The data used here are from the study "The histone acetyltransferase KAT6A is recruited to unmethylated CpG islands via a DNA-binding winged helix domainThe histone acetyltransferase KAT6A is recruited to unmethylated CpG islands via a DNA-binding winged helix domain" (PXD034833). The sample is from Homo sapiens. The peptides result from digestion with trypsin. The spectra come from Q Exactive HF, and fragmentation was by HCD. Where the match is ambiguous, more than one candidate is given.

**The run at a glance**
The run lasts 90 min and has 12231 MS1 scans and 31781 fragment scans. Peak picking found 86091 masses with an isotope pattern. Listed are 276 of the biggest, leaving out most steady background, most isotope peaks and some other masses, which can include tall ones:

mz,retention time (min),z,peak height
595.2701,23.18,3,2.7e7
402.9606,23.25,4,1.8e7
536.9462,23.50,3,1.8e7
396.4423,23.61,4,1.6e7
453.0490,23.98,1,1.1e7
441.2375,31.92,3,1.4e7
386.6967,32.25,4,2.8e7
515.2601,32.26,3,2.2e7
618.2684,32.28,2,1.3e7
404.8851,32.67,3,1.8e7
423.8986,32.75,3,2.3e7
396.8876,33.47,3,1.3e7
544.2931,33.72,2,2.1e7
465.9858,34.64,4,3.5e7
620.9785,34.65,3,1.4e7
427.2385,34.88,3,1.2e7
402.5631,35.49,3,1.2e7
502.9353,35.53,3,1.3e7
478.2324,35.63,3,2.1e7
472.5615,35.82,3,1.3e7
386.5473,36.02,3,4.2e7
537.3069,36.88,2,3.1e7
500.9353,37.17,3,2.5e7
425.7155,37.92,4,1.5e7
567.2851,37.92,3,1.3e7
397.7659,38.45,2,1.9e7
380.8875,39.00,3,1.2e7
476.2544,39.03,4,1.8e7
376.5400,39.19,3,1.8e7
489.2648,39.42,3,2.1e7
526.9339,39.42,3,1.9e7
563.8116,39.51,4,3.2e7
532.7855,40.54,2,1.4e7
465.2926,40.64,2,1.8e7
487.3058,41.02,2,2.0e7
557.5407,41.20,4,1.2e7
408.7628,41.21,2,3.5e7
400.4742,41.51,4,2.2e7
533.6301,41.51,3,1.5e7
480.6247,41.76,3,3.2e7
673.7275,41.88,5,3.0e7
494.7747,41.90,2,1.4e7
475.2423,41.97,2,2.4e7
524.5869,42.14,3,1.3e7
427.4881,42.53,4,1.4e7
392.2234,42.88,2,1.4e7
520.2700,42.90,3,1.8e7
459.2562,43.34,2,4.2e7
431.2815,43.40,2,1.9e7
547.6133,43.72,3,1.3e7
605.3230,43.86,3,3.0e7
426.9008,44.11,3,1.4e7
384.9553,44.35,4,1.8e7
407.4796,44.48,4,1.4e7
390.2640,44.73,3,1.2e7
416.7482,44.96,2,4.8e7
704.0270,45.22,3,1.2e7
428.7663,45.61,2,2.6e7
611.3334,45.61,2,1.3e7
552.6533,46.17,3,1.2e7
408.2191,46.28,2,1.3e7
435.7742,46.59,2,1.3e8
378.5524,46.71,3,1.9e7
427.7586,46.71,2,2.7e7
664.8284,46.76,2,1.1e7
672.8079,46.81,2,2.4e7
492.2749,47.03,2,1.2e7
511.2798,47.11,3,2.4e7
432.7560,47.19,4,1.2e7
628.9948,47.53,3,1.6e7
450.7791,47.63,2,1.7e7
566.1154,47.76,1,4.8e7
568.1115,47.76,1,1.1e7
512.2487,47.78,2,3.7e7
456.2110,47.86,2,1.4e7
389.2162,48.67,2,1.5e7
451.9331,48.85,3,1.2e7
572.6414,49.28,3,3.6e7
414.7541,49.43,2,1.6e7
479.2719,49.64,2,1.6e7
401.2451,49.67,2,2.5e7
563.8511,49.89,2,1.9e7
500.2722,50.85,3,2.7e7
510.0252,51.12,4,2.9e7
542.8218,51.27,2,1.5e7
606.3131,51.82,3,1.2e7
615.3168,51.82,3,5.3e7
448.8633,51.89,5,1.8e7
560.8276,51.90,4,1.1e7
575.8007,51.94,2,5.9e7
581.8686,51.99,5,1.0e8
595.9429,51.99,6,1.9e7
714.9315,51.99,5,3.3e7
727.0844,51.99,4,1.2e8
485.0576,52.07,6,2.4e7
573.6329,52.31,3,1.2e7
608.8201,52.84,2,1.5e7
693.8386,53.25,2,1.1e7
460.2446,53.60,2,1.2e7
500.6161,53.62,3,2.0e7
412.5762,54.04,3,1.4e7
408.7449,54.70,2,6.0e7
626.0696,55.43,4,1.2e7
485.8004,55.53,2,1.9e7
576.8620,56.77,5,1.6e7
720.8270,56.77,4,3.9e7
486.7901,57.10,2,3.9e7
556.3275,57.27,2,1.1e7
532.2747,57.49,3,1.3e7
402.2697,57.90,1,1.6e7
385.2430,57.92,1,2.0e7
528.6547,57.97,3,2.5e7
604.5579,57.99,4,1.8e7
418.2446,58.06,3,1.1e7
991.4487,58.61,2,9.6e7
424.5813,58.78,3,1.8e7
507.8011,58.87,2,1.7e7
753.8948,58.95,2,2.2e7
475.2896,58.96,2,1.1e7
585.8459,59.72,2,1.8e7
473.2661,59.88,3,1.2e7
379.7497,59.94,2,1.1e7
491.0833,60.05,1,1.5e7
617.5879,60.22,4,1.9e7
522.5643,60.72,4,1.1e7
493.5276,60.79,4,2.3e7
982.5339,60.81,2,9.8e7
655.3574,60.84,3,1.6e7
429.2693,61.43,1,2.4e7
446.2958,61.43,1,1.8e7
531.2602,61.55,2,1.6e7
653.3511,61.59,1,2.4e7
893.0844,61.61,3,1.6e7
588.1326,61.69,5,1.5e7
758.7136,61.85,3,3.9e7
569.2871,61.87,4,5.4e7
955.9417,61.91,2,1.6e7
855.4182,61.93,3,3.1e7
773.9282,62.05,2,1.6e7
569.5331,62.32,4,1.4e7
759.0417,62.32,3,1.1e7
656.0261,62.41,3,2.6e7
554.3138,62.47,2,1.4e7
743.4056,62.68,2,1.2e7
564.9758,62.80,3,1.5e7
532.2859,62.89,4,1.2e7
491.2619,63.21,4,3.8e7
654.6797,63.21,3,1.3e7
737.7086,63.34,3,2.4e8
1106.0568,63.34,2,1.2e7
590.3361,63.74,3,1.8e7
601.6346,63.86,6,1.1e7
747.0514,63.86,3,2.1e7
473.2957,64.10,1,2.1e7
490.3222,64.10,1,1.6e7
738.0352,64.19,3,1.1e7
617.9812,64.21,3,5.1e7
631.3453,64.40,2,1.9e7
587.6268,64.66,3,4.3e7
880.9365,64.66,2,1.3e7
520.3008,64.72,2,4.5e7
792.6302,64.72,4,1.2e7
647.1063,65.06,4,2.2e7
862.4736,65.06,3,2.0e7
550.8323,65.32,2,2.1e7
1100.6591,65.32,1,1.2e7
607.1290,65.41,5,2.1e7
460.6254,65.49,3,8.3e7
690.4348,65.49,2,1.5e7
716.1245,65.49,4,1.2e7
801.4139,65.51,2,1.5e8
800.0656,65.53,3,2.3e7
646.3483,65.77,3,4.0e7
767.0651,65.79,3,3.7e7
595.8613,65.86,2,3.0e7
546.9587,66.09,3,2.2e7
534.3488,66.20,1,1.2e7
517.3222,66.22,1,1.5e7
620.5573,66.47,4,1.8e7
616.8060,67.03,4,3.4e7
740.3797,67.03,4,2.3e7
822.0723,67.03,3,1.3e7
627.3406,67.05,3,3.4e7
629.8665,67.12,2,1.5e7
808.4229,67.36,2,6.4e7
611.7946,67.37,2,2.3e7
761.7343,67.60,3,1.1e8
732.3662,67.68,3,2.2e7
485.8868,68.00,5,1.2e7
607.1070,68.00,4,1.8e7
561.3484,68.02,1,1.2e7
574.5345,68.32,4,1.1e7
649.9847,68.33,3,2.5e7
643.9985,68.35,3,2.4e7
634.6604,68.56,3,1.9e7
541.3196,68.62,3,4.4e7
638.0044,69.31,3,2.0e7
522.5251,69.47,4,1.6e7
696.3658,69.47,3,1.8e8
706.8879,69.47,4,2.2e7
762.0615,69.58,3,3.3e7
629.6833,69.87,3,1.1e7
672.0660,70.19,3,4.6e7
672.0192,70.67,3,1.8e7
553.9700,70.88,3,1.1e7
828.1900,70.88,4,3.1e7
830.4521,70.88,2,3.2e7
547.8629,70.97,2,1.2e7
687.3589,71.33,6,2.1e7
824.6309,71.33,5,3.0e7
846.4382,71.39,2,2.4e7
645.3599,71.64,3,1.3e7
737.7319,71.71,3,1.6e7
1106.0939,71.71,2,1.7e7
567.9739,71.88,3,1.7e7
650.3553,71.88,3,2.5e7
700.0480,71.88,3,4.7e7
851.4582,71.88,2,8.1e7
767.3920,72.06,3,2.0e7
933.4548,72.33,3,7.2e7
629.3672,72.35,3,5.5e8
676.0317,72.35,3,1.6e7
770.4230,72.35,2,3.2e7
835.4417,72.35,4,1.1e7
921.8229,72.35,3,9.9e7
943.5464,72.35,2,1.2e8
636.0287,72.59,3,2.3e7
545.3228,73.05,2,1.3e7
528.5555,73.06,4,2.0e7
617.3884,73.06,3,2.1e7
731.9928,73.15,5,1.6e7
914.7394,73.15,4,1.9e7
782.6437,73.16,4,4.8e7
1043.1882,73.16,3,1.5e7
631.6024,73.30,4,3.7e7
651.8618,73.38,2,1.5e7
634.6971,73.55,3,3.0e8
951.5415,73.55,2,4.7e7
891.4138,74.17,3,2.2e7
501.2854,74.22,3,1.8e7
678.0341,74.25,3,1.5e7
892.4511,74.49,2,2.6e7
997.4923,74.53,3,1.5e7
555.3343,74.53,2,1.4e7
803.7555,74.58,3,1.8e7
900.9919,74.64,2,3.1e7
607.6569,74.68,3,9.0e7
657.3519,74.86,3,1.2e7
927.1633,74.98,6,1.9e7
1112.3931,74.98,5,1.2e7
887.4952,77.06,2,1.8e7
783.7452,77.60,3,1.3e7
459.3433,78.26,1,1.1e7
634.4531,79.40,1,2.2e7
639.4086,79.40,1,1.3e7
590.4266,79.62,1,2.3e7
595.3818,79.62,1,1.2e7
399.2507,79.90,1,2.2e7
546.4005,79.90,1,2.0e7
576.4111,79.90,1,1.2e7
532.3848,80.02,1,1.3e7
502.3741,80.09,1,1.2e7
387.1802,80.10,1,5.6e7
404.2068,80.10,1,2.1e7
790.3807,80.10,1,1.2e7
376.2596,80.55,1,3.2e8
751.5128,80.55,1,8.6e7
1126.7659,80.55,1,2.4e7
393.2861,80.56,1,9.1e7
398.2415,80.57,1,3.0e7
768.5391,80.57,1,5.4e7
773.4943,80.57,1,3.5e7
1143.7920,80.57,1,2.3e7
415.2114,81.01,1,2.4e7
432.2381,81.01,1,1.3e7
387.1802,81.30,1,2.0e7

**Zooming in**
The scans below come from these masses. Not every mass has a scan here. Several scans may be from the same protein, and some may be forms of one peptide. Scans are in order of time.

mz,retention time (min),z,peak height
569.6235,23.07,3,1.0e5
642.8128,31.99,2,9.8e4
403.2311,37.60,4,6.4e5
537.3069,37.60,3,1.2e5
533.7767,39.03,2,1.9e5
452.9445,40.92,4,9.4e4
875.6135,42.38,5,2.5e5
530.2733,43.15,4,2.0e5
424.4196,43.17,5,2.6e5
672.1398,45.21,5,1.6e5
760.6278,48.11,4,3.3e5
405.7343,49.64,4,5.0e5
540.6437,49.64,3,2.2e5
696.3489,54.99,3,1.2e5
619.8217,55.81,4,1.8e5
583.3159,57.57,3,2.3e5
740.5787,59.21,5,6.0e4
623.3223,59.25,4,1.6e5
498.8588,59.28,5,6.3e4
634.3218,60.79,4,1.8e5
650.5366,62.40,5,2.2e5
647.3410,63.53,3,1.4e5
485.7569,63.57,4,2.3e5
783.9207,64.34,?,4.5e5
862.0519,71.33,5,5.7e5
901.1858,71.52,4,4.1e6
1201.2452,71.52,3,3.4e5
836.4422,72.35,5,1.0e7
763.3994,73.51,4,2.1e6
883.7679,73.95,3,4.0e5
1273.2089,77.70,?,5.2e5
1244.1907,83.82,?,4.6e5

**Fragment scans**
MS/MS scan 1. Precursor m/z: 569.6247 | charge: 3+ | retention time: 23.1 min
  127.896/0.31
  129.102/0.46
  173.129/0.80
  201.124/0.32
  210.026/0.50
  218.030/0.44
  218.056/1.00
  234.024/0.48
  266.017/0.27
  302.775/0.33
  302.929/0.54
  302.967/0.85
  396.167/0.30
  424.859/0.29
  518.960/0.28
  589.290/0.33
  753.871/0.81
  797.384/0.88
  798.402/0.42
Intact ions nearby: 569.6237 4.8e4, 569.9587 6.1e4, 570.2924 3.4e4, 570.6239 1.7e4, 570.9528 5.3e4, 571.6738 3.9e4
Best hit: LSSLENSSNKNEKEK
Est. probability: 0.60
Identified fragments:
y(1)-H2O: 129.102
a(2): 173.129
b(2): 201.124
y(10) 2+: 589.290
y(13) 2+: 753.871
y(14) 2+: 797.384

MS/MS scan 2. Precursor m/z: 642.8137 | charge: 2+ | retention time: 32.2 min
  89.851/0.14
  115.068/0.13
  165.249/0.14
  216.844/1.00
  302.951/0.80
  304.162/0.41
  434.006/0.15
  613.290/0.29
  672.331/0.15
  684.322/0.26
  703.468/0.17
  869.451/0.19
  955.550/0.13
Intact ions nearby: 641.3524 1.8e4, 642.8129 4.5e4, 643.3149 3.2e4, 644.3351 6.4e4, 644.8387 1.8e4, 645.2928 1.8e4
Best hit: [Acetyl]-ANSTGKAPPDER
Est. probability: 0.90
Identified fragments:
y(2): 304.162
y(5): 613.290
b(7): 672.331
y(6): 684.322
y(8): 869.451

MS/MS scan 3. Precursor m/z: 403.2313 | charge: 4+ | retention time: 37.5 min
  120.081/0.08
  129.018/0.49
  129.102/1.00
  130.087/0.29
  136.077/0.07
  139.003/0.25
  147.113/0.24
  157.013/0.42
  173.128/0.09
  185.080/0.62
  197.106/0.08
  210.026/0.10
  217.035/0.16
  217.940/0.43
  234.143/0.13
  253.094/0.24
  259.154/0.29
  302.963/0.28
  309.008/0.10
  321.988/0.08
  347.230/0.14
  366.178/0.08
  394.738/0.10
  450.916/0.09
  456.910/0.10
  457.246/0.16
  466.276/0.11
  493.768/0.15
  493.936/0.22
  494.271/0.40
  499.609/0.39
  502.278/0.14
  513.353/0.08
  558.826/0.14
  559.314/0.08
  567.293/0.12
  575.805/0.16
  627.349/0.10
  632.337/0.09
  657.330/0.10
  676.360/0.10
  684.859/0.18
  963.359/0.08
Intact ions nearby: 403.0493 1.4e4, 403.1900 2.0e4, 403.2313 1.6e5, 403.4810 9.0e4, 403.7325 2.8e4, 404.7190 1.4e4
Best hit: IKDHLQSGRLDLSK
Est. probability: 0.99
Identified fragments:
y(1)-H2O: 129.102
y(1)-NH3: 130.087
y(1): 147.113
y(2): 234.143
y(3): 347.230
internal-DHL: 366.178
y(7) 2+: 394.738
y(12) 3+: 456.910
y(12) 3+ isotope: 457.246
a(4): 466.276
y(9)-NH3 2+: 493.768
b(4): 494.271
y(13) 3+: 499.609
y(9) 2+: 502.278
y(10) 2+: 558.826
y(11) 2+: 627.349
b(11) 2+: 632.337
y(12)-NH3 2+: 676.360
y(12) 2+: 684.859

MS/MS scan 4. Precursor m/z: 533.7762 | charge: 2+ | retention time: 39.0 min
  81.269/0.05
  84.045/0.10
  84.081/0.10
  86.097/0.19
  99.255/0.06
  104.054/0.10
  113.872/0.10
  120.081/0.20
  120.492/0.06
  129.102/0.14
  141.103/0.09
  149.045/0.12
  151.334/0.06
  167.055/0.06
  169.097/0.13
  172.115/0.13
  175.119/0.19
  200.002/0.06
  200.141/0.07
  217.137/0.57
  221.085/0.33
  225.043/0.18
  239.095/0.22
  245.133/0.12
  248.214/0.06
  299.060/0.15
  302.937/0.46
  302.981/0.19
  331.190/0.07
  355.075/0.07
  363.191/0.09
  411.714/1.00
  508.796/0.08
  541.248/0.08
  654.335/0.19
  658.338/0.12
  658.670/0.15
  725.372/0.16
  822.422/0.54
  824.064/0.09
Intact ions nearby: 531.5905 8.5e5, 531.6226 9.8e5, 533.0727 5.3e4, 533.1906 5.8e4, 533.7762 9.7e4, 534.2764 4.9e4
Best hit: MLPALNHDR
Est. probability: 0.99
Identified fragments:
Imm-L/I: 86.097
Imm-M: 104.054
internal-PA-CO: 141.103
internal-PA: 169.097
y(1): 175.119
a(2): 217.137
b(2): 245.133
y(6) 2+: 363.191
y(7) 2+: 411.714
y(4): 541.248
y(5): 654.335
y(6): 725.372
y(7): 822.422

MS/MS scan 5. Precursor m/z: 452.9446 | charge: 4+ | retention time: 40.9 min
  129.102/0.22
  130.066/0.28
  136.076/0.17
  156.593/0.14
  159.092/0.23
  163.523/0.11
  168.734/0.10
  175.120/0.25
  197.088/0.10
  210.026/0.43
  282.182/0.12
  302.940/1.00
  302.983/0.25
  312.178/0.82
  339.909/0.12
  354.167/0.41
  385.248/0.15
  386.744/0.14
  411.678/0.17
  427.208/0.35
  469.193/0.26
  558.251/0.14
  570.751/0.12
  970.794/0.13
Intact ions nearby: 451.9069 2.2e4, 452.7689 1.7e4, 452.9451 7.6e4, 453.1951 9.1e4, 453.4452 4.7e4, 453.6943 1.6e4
Best hit: DYRYHSDWQMDHR
Est. probability: 0.99
Identified fragments:
Imm-Y: 136.076
y(2) 2+: 156.593
Imm-W: 159.092
y(1): 175.120
y(2): 312.178
b(6) 2+: 411.678
y(3): 427.208
b(7) 2+: 469.193
y(4): 558.251

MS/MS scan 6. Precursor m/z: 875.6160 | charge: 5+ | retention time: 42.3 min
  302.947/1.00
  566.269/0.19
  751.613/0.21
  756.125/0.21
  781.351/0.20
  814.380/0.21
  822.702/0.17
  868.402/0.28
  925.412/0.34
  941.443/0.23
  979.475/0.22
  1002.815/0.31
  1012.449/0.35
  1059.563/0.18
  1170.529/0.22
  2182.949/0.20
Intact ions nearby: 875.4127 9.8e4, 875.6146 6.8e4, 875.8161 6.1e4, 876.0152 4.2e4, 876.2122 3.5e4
Best hit: QPPQPQQQQRPQQQQPHHPQTESVNSYSASGSTNPYMR selected as M+2
Est. probability: 0.55
Identified fragments:
y(4): 566.269
y(6): 781.351
y(7): 868.402
y(8): 925.412
y(9): 1012.449
y(11): 1170.529

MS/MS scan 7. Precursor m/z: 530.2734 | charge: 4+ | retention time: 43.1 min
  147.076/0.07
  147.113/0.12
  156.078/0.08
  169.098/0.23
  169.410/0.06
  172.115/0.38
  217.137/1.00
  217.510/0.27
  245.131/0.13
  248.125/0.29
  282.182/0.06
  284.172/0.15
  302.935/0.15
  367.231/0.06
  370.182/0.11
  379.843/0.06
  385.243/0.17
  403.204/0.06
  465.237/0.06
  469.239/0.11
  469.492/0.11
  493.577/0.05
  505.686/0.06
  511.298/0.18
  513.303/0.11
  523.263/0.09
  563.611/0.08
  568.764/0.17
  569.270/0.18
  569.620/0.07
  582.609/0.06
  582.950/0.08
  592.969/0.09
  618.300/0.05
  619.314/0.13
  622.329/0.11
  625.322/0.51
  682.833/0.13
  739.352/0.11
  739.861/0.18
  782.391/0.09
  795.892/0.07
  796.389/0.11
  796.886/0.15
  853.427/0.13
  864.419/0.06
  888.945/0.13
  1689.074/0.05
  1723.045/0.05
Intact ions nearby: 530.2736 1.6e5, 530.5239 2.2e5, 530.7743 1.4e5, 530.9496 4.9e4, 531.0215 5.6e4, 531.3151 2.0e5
Best hit: MLPALNHDRTAC[Carbamidomethyl]VQGGLHK
Est. probability: 0.90
Identified fragments:
y(1): 147.113
internal-PA: 169.098
a(2): 217.137
b(2): 245.131
internal-LPA: 282.182
y(2): 284.172
y(17) 4+: 469.239
y(17) 4+ isotope: 469.492
y(13) 3+: 493.577
y(5): 511.298
y(16) 3+: 592.969
b(6)-H2O: 622.329
y(17) 3+: 625.322
y(13) 2+: 739.861
y(14) 2+: 796.886
y(15) 2+: 853.427
y(16) 2+: 888.945

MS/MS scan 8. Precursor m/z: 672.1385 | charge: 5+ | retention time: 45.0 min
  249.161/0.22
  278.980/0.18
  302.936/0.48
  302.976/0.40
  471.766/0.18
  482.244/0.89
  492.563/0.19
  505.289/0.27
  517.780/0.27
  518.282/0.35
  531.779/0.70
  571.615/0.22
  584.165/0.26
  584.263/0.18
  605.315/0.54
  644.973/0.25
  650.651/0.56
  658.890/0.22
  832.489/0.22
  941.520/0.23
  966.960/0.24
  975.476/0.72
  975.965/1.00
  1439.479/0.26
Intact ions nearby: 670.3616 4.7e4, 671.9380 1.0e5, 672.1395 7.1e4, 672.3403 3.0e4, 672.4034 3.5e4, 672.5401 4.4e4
Best hit: YLIHNHANVFPVPDQGGSHTQTPPQKDTQK selected as M+2
Est. probability: 0.55
Identified fragments:
a(2): 249.161
b(8) 2+: 482.244
b(9) 2+: 531.779
b(10) 2+: 605.315
y(18) 3+: 650.651
y(8): 941.520
y(18)-NH3 2+: 966.960
y(18) 2+: 975.476

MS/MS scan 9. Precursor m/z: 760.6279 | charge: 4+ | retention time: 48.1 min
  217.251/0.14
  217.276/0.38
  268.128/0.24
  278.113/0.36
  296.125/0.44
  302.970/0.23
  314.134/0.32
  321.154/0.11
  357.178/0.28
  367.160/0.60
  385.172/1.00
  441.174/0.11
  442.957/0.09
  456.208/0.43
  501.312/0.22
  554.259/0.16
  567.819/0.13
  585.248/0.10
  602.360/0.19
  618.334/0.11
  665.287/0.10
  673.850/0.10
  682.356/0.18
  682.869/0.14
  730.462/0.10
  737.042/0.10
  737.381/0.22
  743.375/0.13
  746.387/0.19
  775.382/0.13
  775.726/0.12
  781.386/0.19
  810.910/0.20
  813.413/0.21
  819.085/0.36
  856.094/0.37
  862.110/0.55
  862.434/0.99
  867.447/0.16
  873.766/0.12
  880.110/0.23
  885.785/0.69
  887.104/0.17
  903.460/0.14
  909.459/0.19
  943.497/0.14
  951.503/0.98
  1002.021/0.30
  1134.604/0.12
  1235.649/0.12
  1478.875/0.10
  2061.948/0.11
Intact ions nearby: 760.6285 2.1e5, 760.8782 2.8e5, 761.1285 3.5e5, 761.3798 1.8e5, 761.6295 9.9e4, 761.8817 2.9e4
Best hit: [Gln->pyro-Glu]-QTTAAELDSHTPALEQQTTSSEKTPTKR
Est. probability: 0.99
Identified fragments:
b(3)-H2O: 296.125
b(3): 314.134
a(4): 357.178
b(4)-H2O: 367.160
b(4): 385.172
internal-DSHT: 441.174
b(5): 456.208
y(4): 501.312
y(10) 2+: 567.819
b(6): 585.248
y(5): 602.360
y(11) 2+: 618.334
y(12)-NH3 2+: 673.850
y(12) 2+: 682.356
y(6): 730.462
y(13)-H2O 2+: 737.381
y(13) 2+: 746.387
y(21) 3+: 781.386
y(14) 2+: 810.910
y(22) 3+: 819.085
y(23) 3+: 862.110
y(15) 2+: 867.447
y(24) 3+: 885.785
y(25) 3+: 909.459
y(17) 2+: 951.503
y(18) 2+: 1002.021
y(10): 1134.604
y(11): 1235.649

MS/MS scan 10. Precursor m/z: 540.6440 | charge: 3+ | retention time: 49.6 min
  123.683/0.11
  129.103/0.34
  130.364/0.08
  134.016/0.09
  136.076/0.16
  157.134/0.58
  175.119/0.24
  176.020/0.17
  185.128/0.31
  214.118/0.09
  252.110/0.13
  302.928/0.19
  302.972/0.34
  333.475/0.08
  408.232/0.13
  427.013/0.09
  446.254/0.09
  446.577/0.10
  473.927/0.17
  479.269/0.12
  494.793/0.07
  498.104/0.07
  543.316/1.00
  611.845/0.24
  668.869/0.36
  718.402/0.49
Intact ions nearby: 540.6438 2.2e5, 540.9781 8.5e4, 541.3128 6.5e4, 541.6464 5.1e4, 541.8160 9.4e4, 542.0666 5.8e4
Best hit: AIVNHPSAALMALRR
Est. probability: 0.90
Identified fragments:
a(2): 157.134
y(1): 175.119
b(2): 185.128
internal-VN: 214.118
internal-NH: 252.110
y(13) 3+: 479.269
y(9) 2+: 494.793
y(10) 2+: 543.316
y(11) 2+: 611.845
y(12) 2+: 668.869
y(13) 2+: 718.402

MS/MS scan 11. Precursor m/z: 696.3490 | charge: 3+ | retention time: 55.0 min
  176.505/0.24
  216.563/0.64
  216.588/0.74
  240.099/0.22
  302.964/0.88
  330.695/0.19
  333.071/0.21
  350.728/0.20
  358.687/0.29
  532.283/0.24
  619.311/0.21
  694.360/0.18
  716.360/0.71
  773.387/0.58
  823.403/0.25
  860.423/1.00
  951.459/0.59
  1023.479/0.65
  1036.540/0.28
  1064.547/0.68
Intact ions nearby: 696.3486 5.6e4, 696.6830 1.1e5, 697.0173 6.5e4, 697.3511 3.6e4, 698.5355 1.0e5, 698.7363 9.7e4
Best hit: FRYLNEQLYSGPSSAAQR
Est. probability: 0.99
Identified fragments:
y(7) 2+: 358.687
y(5): 532.283
y(6): 619.311
b(5): 694.360
y(7): 716.360
y(8): 773.387
b(6): 823.403
y(9): 860.423
b(7): 951.459
y(10): 1023.479
b(8): 1064.547

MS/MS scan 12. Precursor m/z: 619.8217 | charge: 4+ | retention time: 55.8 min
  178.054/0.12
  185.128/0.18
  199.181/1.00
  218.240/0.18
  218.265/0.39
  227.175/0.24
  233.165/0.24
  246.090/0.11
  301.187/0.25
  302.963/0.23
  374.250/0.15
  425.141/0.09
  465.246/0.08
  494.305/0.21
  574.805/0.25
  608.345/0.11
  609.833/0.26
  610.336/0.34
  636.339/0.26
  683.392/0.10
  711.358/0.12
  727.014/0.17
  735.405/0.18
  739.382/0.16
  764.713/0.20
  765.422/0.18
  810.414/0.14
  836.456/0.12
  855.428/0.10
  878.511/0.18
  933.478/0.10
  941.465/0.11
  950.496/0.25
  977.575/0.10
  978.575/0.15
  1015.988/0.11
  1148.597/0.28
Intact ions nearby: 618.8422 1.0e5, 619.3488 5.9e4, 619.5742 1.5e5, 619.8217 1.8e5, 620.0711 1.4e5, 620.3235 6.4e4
Best hit: AIIFC[Carbamidomethyl]ETKKNVTEMAMNPHIK selected as M+1
Est. probability: 0.90
Identified fragments:
b(2): 185.128
y(4): 494.305
y(5): 608.345
y(6): 739.382
y(7): 810.414
y(8): 941.465
y(17) 2+: 1015.988

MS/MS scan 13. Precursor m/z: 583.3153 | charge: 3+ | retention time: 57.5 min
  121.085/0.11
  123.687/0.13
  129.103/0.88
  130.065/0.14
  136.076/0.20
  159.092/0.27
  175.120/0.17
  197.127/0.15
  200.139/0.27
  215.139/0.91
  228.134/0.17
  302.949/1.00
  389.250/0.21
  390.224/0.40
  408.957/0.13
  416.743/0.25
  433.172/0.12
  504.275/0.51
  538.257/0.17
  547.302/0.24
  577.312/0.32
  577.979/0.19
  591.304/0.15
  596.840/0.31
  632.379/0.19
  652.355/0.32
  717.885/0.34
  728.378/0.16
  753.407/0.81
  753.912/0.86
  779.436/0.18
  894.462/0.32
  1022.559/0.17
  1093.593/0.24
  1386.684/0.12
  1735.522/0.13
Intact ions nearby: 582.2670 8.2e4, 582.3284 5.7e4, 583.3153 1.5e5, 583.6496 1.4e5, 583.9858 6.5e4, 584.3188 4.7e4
Best hit: ELANQVAKDFKDITR
Est. probability: 0.99
Identified fragments:
y(1): 175.120
internal-AK: 200.139
a(2): 215.139
internal-QV: 228.134
y(3): 389.250
y(6) 2+: 390.224
y(4): 504.275
b(5)-H2O: 538.257
y(9) 2+: 547.302
parent-H2O 3+: 577.312
y(10) 2+: 596.840
y(5): 632.379
y(11)-NH3 2+: 652.355
y(12) 2+: 717.885
b(13)-NH3 2+: 728.378
y(13) 2+: 753.407
y(13) 2+ isotope: 753.912
y(6): 779.436
y(7): 894.462
y(8): 1022.559
y(9): 1093.593

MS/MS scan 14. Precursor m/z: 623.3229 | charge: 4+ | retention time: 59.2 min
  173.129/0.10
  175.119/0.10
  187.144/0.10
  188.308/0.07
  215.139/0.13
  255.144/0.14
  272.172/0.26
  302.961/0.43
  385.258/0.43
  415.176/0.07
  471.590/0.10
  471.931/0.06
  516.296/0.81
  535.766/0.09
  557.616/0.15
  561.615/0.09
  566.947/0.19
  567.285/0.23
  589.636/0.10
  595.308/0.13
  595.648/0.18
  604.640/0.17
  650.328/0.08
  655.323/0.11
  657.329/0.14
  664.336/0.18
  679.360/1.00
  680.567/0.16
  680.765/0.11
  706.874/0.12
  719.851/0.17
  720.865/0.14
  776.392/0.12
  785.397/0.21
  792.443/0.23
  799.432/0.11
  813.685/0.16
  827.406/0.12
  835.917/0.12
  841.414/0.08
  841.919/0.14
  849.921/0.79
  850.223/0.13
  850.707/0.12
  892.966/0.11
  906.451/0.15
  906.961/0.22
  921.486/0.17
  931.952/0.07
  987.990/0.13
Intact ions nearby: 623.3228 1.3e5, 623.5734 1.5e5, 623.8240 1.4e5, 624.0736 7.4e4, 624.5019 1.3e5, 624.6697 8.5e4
Best hit: RLEEEERQKELEEIYMLPR
Est. probability: 0.99
Identified fragments:
y(1): 175.119
y(2)-NH3: 255.144
y(2): 272.172
y(3): 385.258
y(4): 516.296
b(8) 2+: 535.766
b(13) 3+: 566.947
b(13) 3+ isotope: 567.285
b(14) 3+: 604.640
b(10)-H2O 2+: 655.323
b(5): 657.329
b(10) 2+: 664.336
y(5): 679.360
b(11) 2+: 720.865
b(12)-H2O 2+: 776.392
b(12) 2+: 785.397
y(6): 792.443
b(13)-NH3 2+: 841.414
b(13)-NH3 2+ isotope: 841.919
b(13) 2+: 849.921
b(14) 2+: 906.451
y(7): 921.486
b(15) 2+: 987.990

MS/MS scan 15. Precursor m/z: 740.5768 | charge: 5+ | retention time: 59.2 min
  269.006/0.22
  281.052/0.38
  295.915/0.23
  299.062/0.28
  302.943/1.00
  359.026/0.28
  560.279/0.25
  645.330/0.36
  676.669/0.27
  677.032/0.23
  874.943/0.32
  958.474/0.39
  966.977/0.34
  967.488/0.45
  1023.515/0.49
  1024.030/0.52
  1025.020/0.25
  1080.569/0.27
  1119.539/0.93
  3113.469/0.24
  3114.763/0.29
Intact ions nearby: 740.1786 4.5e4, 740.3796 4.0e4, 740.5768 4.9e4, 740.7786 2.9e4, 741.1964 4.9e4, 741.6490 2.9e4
Best hit: FHQAESHLKRNEASLPSILQYQPNLSNQMTSK selected as M+2
Est. probability: 0.50
Identified fragments:
y(10) 2+: 560.279
b(15) 2+: 874.943
b(17)-NH3 2+: 958.474
b(17) 2+: 966.977
b(17) 2+ isotope: 967.488
b(18) 2+: 1023.515
y(10): 1119.539

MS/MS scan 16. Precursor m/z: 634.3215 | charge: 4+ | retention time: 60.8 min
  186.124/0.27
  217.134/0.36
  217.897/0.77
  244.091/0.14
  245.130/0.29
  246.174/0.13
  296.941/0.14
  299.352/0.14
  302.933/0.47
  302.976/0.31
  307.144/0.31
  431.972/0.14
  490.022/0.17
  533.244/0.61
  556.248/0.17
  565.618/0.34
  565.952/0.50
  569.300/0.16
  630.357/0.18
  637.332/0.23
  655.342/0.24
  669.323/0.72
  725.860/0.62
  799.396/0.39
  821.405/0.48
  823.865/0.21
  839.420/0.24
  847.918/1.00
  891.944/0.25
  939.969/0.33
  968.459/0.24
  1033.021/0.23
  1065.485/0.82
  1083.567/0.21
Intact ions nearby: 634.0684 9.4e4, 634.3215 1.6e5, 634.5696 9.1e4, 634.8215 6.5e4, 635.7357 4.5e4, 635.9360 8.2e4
Best hit: IGLGEGAGPSPFLSGKPFKC[Carbamidomethyl]PEC[Carbamidomethyl]K selected as M+1
Est. probability: 0.90
Identified fragments:
internal-GK: 186.124
internal-PF-CO: 217.134
internal-GEG: 244.091
internal-PF: 245.130
y(2): 307.144
y(4): 533.244
y(14) 3+: 565.618
y(14) 3+ isotope: 565.952
internal-PFLSGK: 630.357
b(8)-H2O: 637.332
b(8): 655.342
y(11) 2+: 669.323
y(12) 2+: 725.860
y(13) 2+: 799.396
b(10)-H2O: 821.405
b(10): 839.420
y(14) 2+: 847.918
y(16) 2+: 939.969
y(17) 2+: 968.459
y(8): 1065.485
b(12): 1083.567

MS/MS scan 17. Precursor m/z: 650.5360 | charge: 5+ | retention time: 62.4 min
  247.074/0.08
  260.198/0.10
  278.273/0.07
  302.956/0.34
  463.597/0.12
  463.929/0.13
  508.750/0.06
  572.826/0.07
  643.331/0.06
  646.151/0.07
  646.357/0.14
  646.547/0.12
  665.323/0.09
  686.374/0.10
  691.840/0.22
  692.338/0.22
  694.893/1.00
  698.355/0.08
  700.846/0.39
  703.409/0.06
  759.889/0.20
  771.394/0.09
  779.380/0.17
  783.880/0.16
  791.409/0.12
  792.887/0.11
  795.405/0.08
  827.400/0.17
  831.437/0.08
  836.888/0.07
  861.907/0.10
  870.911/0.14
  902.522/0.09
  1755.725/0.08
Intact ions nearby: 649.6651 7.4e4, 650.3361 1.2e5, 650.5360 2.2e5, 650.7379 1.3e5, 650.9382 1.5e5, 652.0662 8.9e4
Best hit: MDTTGKTVLHTGSAPSSSTPFNKEELSAILK selected as M+1
Est. probability: 0.90
Identified fragments:
b(2): 247.074
y(2): 260.198
y(12) 3+: 463.597
y(12) 3+ isotope: 463.929
y(10) 2+: 572.826
y(11) 2+: 646.357
b(13) 2+: 665.323
y(12)-NH3 2+: 686.374
b(14)-H2O 2+: 691.840
b(14)-NH3 2+: 692.338
y(12) 2+: 694.893
b(14) 2+: 700.846
b(16)-H2O 2+: 783.880
b(16) 2+: 792.887
b(17)-H2O 2+: 827.400
b(18)-H2O 2+: 870.911
y(8): 902.522

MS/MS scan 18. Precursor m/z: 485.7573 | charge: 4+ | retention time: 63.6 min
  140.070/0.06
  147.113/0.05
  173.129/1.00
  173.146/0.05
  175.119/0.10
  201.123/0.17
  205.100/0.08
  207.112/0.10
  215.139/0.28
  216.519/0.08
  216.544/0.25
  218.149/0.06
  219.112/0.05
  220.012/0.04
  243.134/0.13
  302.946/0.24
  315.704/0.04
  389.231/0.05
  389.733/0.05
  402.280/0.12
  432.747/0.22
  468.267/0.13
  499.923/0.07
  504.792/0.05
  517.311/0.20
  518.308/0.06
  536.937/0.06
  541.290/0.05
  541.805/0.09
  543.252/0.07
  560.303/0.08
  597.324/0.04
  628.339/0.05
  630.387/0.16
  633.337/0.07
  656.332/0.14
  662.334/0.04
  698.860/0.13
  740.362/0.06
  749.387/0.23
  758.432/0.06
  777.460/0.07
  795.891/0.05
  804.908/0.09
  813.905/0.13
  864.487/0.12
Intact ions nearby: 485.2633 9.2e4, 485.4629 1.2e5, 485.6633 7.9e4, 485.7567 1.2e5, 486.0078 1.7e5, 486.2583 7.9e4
Best hit: SIIETMEQHLKQFHAK
Est. probability: 0.99
Identified fragments:
y(1): 147.113
a(2): 173.129
b(2): 201.123
y(2): 218.149
y(4)-NH3 2+: 243.134
y(12) 3+: 499.923
y(8) 2+: 504.792
internal-KQFH: 541.290
y(9)-NH3 2+: 560.303
y(10) 2+: 633.337
y(11) 2+: 698.860
y(12) 2+: 749.387
y(6): 758.432
y(13)-H2O 2+: 804.908
y(13) 2+: 813.905
Further peaks fit a co-eluting peptide: EREQIKSLNNQFASFIDKVR, 5+, precursor 485.26. Ions: y(1) 175.119, y(3) 402.280, y(4) 517.311, b(4) 543.252, b(5) 656.332, y(6) 777.460

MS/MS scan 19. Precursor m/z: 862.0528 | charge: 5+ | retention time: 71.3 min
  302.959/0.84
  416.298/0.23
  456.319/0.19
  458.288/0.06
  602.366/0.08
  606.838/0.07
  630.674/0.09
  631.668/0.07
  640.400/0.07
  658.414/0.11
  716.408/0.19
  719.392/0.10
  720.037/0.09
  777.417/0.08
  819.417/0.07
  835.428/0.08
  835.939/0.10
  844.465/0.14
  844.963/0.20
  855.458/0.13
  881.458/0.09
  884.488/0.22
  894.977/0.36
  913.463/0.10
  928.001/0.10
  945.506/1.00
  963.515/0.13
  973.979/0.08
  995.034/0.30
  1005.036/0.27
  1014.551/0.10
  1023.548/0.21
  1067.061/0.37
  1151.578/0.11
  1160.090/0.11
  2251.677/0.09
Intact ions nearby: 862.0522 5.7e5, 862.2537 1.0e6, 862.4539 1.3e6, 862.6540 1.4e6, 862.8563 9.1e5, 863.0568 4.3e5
Best hit: TLKLTTPTYGDLNHLVSATM[Oxidation]SGVTTC[Carbamidomethyl]LRFPGQLNADLRK
Est. probability: 0.90
Identified fragments:
y(3): 416.298
b(4): 456.319
y(5): 602.366
y(16) 3+: 630.674
b(6)-H2O: 640.400
b(6): 658.414
y(6): 716.408
y(14)-NH3 2+: 835.939
y(14) 2+: 844.465
y(14) 2+ isotope: 844.963
b(16) 2+: 884.488
y(15) 2+: 894.977
b(17) 2+: 928.001
y(16) 2+: 945.506
b(18) 2+: 963.515
y(17) 2+: 995.034
b(19)-H2O 2+: 1005.036
y(9): 1014.551
y(18) 2+: 1023.548
y(19) 2+: 1067.061

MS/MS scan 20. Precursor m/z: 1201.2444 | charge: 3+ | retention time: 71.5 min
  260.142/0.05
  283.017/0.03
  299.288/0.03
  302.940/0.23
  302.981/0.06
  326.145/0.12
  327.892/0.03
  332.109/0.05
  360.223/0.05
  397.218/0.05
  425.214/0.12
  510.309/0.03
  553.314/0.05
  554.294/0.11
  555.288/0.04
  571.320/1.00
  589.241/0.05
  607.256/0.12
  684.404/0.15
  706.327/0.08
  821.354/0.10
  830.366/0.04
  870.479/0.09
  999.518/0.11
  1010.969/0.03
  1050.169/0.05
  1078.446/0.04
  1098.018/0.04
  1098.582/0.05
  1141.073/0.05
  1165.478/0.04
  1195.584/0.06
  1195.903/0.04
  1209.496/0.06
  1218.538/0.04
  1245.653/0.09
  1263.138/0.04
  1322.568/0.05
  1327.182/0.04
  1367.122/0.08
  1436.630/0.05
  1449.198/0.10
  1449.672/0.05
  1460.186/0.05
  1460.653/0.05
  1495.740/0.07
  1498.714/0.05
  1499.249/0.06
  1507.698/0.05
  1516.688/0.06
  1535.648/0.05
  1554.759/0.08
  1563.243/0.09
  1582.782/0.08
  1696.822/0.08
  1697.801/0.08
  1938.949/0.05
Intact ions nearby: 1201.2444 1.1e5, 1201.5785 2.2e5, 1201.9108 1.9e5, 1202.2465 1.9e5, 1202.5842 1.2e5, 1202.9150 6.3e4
Best hit: MSMKEVDEQMLNVQNKNSSYFVEWIPNNVK
Est. probability: 0.99
Identified fragments:
internal-MK: 260.142
internal-PNN: 326.145
b(3)-H2O: 332.109
y(3): 360.223
internal-PNNV: 425.214
y(5)-NH3: 554.294
y(5): 571.320
b(5)-H2O: 589.241
b(5): 607.256
y(6): 684.404
b(6): 706.327
b(7): 821.354
y(7): 870.479
y(8): 999.518
b(9): 1078.446
y(9): 1098.582
parent-NH3 3+: 1195.584
b(10): 1209.496
y(10): 1245.653
b(11): 1322.568
b(12): 1436.630
y(12): 1495.740
b(25)-NH3 2+: 1507.698
y(13): 1582.782
y(14): 1696.822
y(16): 1938.949

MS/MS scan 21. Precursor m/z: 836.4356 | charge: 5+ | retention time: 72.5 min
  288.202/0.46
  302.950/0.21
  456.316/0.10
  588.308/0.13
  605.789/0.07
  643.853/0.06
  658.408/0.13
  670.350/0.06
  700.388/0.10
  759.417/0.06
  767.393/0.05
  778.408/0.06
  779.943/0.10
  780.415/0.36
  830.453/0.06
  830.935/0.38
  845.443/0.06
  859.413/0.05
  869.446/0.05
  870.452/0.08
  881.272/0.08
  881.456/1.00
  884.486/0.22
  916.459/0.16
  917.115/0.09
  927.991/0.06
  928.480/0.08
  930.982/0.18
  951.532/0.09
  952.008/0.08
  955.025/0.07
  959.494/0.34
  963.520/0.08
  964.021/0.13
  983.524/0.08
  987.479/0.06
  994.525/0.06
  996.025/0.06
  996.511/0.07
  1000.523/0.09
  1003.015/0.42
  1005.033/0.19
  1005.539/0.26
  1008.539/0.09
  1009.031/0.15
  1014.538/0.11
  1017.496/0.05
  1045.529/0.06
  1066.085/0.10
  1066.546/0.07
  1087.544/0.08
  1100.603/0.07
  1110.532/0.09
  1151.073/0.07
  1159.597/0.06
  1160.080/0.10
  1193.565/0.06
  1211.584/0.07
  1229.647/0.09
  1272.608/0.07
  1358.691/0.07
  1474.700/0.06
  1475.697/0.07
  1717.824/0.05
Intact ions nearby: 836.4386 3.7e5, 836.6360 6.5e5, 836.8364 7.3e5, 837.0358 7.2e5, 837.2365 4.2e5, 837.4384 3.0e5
Compared with scan 19, this peptide measures about 128.09 Da lighter. Shared peaks include scan 19's b(4), b(6), b(16) 2+, b(17) 2+ and b(18) 2+. Moved by the same mass, divided by the ion's charge: scan 19's y(6) to 588.308 (y(5) here), y(14) 2+ to 780.415 (y(13) 2+ here), y(15) 2+ to 830.935 (y(14) 2+ here), y(16) 2+ to 881.456 (y(15) 2+ here), y(17) 2+ to 930.982 (y(16) 2+ here).
Best hit: TLKLTTPTYGDLNHLVSATM[Oxidation]SGVTTC[Carbamidomethyl]LRFPGQLNADLR
Est. probability: 0.90
Identified fragments:
y(2): 288.202
b(4): 456.316
y(5): 588.308
y(11) 2+: 643.853
b(6): 658.408
y(12) 2+: 700.388
b(14) 2+: 778.408
y(13) 2+: 780.415
y(14) 2+: 830.935
y(8)-NH3: 869.446
y(15) 2+: 881.456
b(16) 2+: 884.486
b(17) 2+: 927.991
y(16) 2+: 930.982
b(18)-NH3 2+: 955.025
y(17) 2+: 959.494
b(18) 2+: 963.520
b(18) 2+ isotope: 964.021
y(9): 983.524
y(27) 3+: 996.511
y(18) 2+: 1003.015
b(19)-H2O 2+: 1005.033
b(19)-NH3 2+: 1005.539
b(20) 2+: 1087.544
b(22)-NH3 2+: 1151.073
b(22) 2+: 1159.597

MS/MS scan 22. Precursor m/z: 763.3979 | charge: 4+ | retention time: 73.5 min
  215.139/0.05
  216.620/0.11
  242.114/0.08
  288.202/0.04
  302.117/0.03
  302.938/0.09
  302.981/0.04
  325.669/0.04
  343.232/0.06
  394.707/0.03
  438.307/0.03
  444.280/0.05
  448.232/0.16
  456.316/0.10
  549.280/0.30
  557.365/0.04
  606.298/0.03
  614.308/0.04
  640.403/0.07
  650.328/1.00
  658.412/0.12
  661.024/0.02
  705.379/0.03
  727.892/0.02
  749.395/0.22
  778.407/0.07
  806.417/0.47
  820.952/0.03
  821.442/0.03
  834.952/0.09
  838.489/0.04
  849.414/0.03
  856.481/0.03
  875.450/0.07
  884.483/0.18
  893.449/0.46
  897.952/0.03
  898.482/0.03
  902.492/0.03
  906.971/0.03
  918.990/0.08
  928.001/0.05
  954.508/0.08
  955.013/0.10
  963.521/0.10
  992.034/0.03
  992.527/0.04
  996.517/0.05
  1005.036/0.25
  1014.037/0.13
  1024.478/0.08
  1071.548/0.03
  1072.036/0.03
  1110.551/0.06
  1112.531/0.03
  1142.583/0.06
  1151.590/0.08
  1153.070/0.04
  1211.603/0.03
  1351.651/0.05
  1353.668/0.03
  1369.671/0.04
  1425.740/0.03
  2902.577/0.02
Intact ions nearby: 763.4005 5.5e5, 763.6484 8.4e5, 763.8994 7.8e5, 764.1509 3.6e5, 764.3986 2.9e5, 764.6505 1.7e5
Relative to scan 21, this peptide measures about 1127.58 Da lighter. Shared peaks include scan 21's b(4), b(6), b(14) 2+, b(16) 2+, b(17) 2+, b(18) 2+ and y(2).
Best hit: TLKLTTPTYGDLNHLVSATMSGVTTC[Carbamidomethyl]LR
Est. probability: 0.99
Identified fragments:
b(2): 215.139
y(2): 288.202
y(5) 2+: 325.669
b(3): 343.232
y(7)-H2O 2+: 394.707
b(4)-H2O: 438.307
internal-KLTT: 444.280
y(3): 448.232
b(4): 456.316
y(4): 549.280
b(5): 557.365
b(6)-H2O: 640.403
y(5): 650.328
b(6): 658.412
y(6): 749.395
b(14) 2+: 778.407
y(7): 806.417
b(15) 2+: 834.952
b(16) 2+: 884.483
y(8): 893.449
b(17)-H2O 2+: 918.990
b(17) 2+: 928.001
b(18)-H2O 2+: 954.508
b(18)-NH3 2+: 955.013
b(18) 2+: 963.521
b(19)-H2O 2+: 1005.036
b(19) 2+: 1014.037
b(22)-H2O 2+: 1142.583
b(22) 2+: 1151.590

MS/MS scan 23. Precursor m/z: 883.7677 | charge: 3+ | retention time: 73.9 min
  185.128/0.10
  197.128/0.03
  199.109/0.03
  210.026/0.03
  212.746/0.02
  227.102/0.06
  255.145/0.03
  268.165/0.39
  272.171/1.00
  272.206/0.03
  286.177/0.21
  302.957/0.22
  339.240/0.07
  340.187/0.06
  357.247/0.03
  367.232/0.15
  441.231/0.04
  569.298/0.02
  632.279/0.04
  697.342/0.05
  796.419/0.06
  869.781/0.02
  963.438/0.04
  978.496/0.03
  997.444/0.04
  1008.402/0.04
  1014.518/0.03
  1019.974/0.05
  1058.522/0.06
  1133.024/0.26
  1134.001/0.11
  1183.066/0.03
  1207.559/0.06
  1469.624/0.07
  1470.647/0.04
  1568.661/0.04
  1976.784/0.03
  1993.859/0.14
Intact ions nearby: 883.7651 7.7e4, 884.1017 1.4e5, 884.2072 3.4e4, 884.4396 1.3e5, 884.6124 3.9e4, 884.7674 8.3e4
Best hit: ALTVPELTQQVFDAKNMMAACDPR
Est. probability: 0.90
Identified fragments:
b(2): 185.128
internal-VP: 197.128
internal-PE-CO: 199.109
internal-PE: 227.102
y(2)-NH3: 255.145
b(3)-H2O: 268.165
y(2): 272.171
b(3): 286.177
internal-PEL: 340.187
b(4)-H2O: 367.232
internal-PELT: 441.231
y(6): 632.279
y(17) 2+: 963.438
y(9): 1008.402
y(18) 2+: 1019.974
y(20) 2+: 1133.024
y(13): 1469.624

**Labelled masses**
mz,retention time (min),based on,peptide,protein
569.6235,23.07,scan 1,LSSLENSSNKNEKEK (uncertain),"TET2, if the peptide is right"
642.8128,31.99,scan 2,[Acetyl]-ANSTGKAPPDER,ARID2
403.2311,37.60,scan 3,IKDHLQSGRLDLSK,DDX50
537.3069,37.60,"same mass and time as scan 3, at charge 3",IKDHLQSGRLDLSK,DDX50
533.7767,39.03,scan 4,MLPALNHDR,TET2
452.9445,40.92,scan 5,DYRYHSDWQMDHR,CHD1
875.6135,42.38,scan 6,QPPQPQQQQRPQQQQPHHPQTESVNSYSASGSTNPYMR selected as M+2 (uncertain),"TET2, if the peptide is right"
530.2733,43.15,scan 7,MLPALNHDRTAC[Carbamidomethyl]VQGGLHK,TET2
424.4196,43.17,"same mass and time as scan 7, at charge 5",MLPALNHDRTAC[Carbamidomethyl]VQGGLHK,TET2
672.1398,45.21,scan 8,YLIHNHANVFPVPDQGGSHTQTPPQKDTQK selected as M+2 (uncertain),"TET2, if the peptide is right"
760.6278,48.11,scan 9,[Gln->pyro-Glu]-QTTAAELDSHTPALEQQTTSSEKTPTKR,TET2
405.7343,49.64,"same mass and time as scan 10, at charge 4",AIVNHPSAALMALRR,ARID2
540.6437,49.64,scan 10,AIVNHPSAALMALRR,ARID2
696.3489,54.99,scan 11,FRYLNEQLYSGPSSAAQR,RRP8
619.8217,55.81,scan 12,AIIFC[Carbamidomethyl]ETKKNVTEMAMNPHIK selected as M+1,DDX50
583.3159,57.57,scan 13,ELANQVAKDFKDITR,DDX50
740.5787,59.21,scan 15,FHQAESHLKRNEASLPSILQYQPNLSNQMTSK selected as M+2 (uncertain),"TET2, if the peptide is right"
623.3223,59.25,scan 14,RLEEEERQKELEEIYMLPR,CHD1
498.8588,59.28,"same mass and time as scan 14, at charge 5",RLEEEERQKELEEIYMLPR,CHD1
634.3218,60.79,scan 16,IGLGEGAGPSPFLSGKPFKC[Carbamidomethyl]PEC[Carbamidomethyl]K selected as M+1,ZNF629
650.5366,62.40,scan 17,MDTTGKTVLHTGSAPSSSTPFNKEELSAILK selected as M+1,CHD1
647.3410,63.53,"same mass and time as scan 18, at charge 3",SIIETMEQHLKQFHAK,TET2
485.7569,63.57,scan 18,SIIETMEQHLKQFHAK,TET2
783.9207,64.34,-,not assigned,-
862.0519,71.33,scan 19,TLKLTTPTYGDLNHLVSATM[Oxidation]SGVTTC[Carbamidomethyl]LRFPGQLNADLRK,TUBB (or a close relative)
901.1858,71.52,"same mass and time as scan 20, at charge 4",MSMKEVDEQMLNVQNKNSSYFVEWIPNNVK,TUBB (or a close relative)
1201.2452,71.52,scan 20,MSMKEVDEQMLNVQNKNSSYFVEWIPNNVK,TUBB (or a close relative)
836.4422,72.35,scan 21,TLKLTTPTYGDLNHLVSATM[Oxidation]SGVTTC[Carbamidomethyl]LRFPGQLNADLR,TUBB (or a close relative)
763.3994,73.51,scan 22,TLKLTTPTYGDLNHLVSATMSGVTTC[Carbamidomethyl]LR,TUBB (or a close relative)
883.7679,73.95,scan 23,ALTVPELTQQVFDAKNMMAACDPR,TUBB
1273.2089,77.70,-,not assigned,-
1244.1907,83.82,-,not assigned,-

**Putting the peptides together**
- Scans 2 and 10: 2 peptides of AT-rich interactive domain-containing protein 2 (ARID2, Q68CP9). These scans cover residues 2-13 and 1732-1746 of its 1835 residues.
- Scans 3, 12 and 13: 3 peptides of ATP-dependent RNA helicase DDX50 (DDX50, Q9BQ39). These scans cover residues 222-236, 270-283 and 392-412 of its 737 residues.
- Scans 4, 7, 9 and 18: 4 peptides of Methylcytosine dioxygenase TET2 (TET2, Q6N021). These scans cover residues 1023-1038, 1068-1095 and 1800-1818 of its 2002 residues. Scans 1, 6, 8 and 15 may belong here too.
- Scans 5, 14 and 17: 3 peptides of Chromodomain-helicase-DNA-binding protein 1 (CHD1, O14646). These scans cover residues 940-970, 1054-1072 and 1657-1669 of its 1710 residues.
- Scans 19, 20, 21, 22 and 23: 5 peptides of Tubulin beta chain (TUBB, P07437). These scans cover residues 214-252, 283-306 and 321-350 of its 444 residues. 4 of the peptides could also come from a close relative.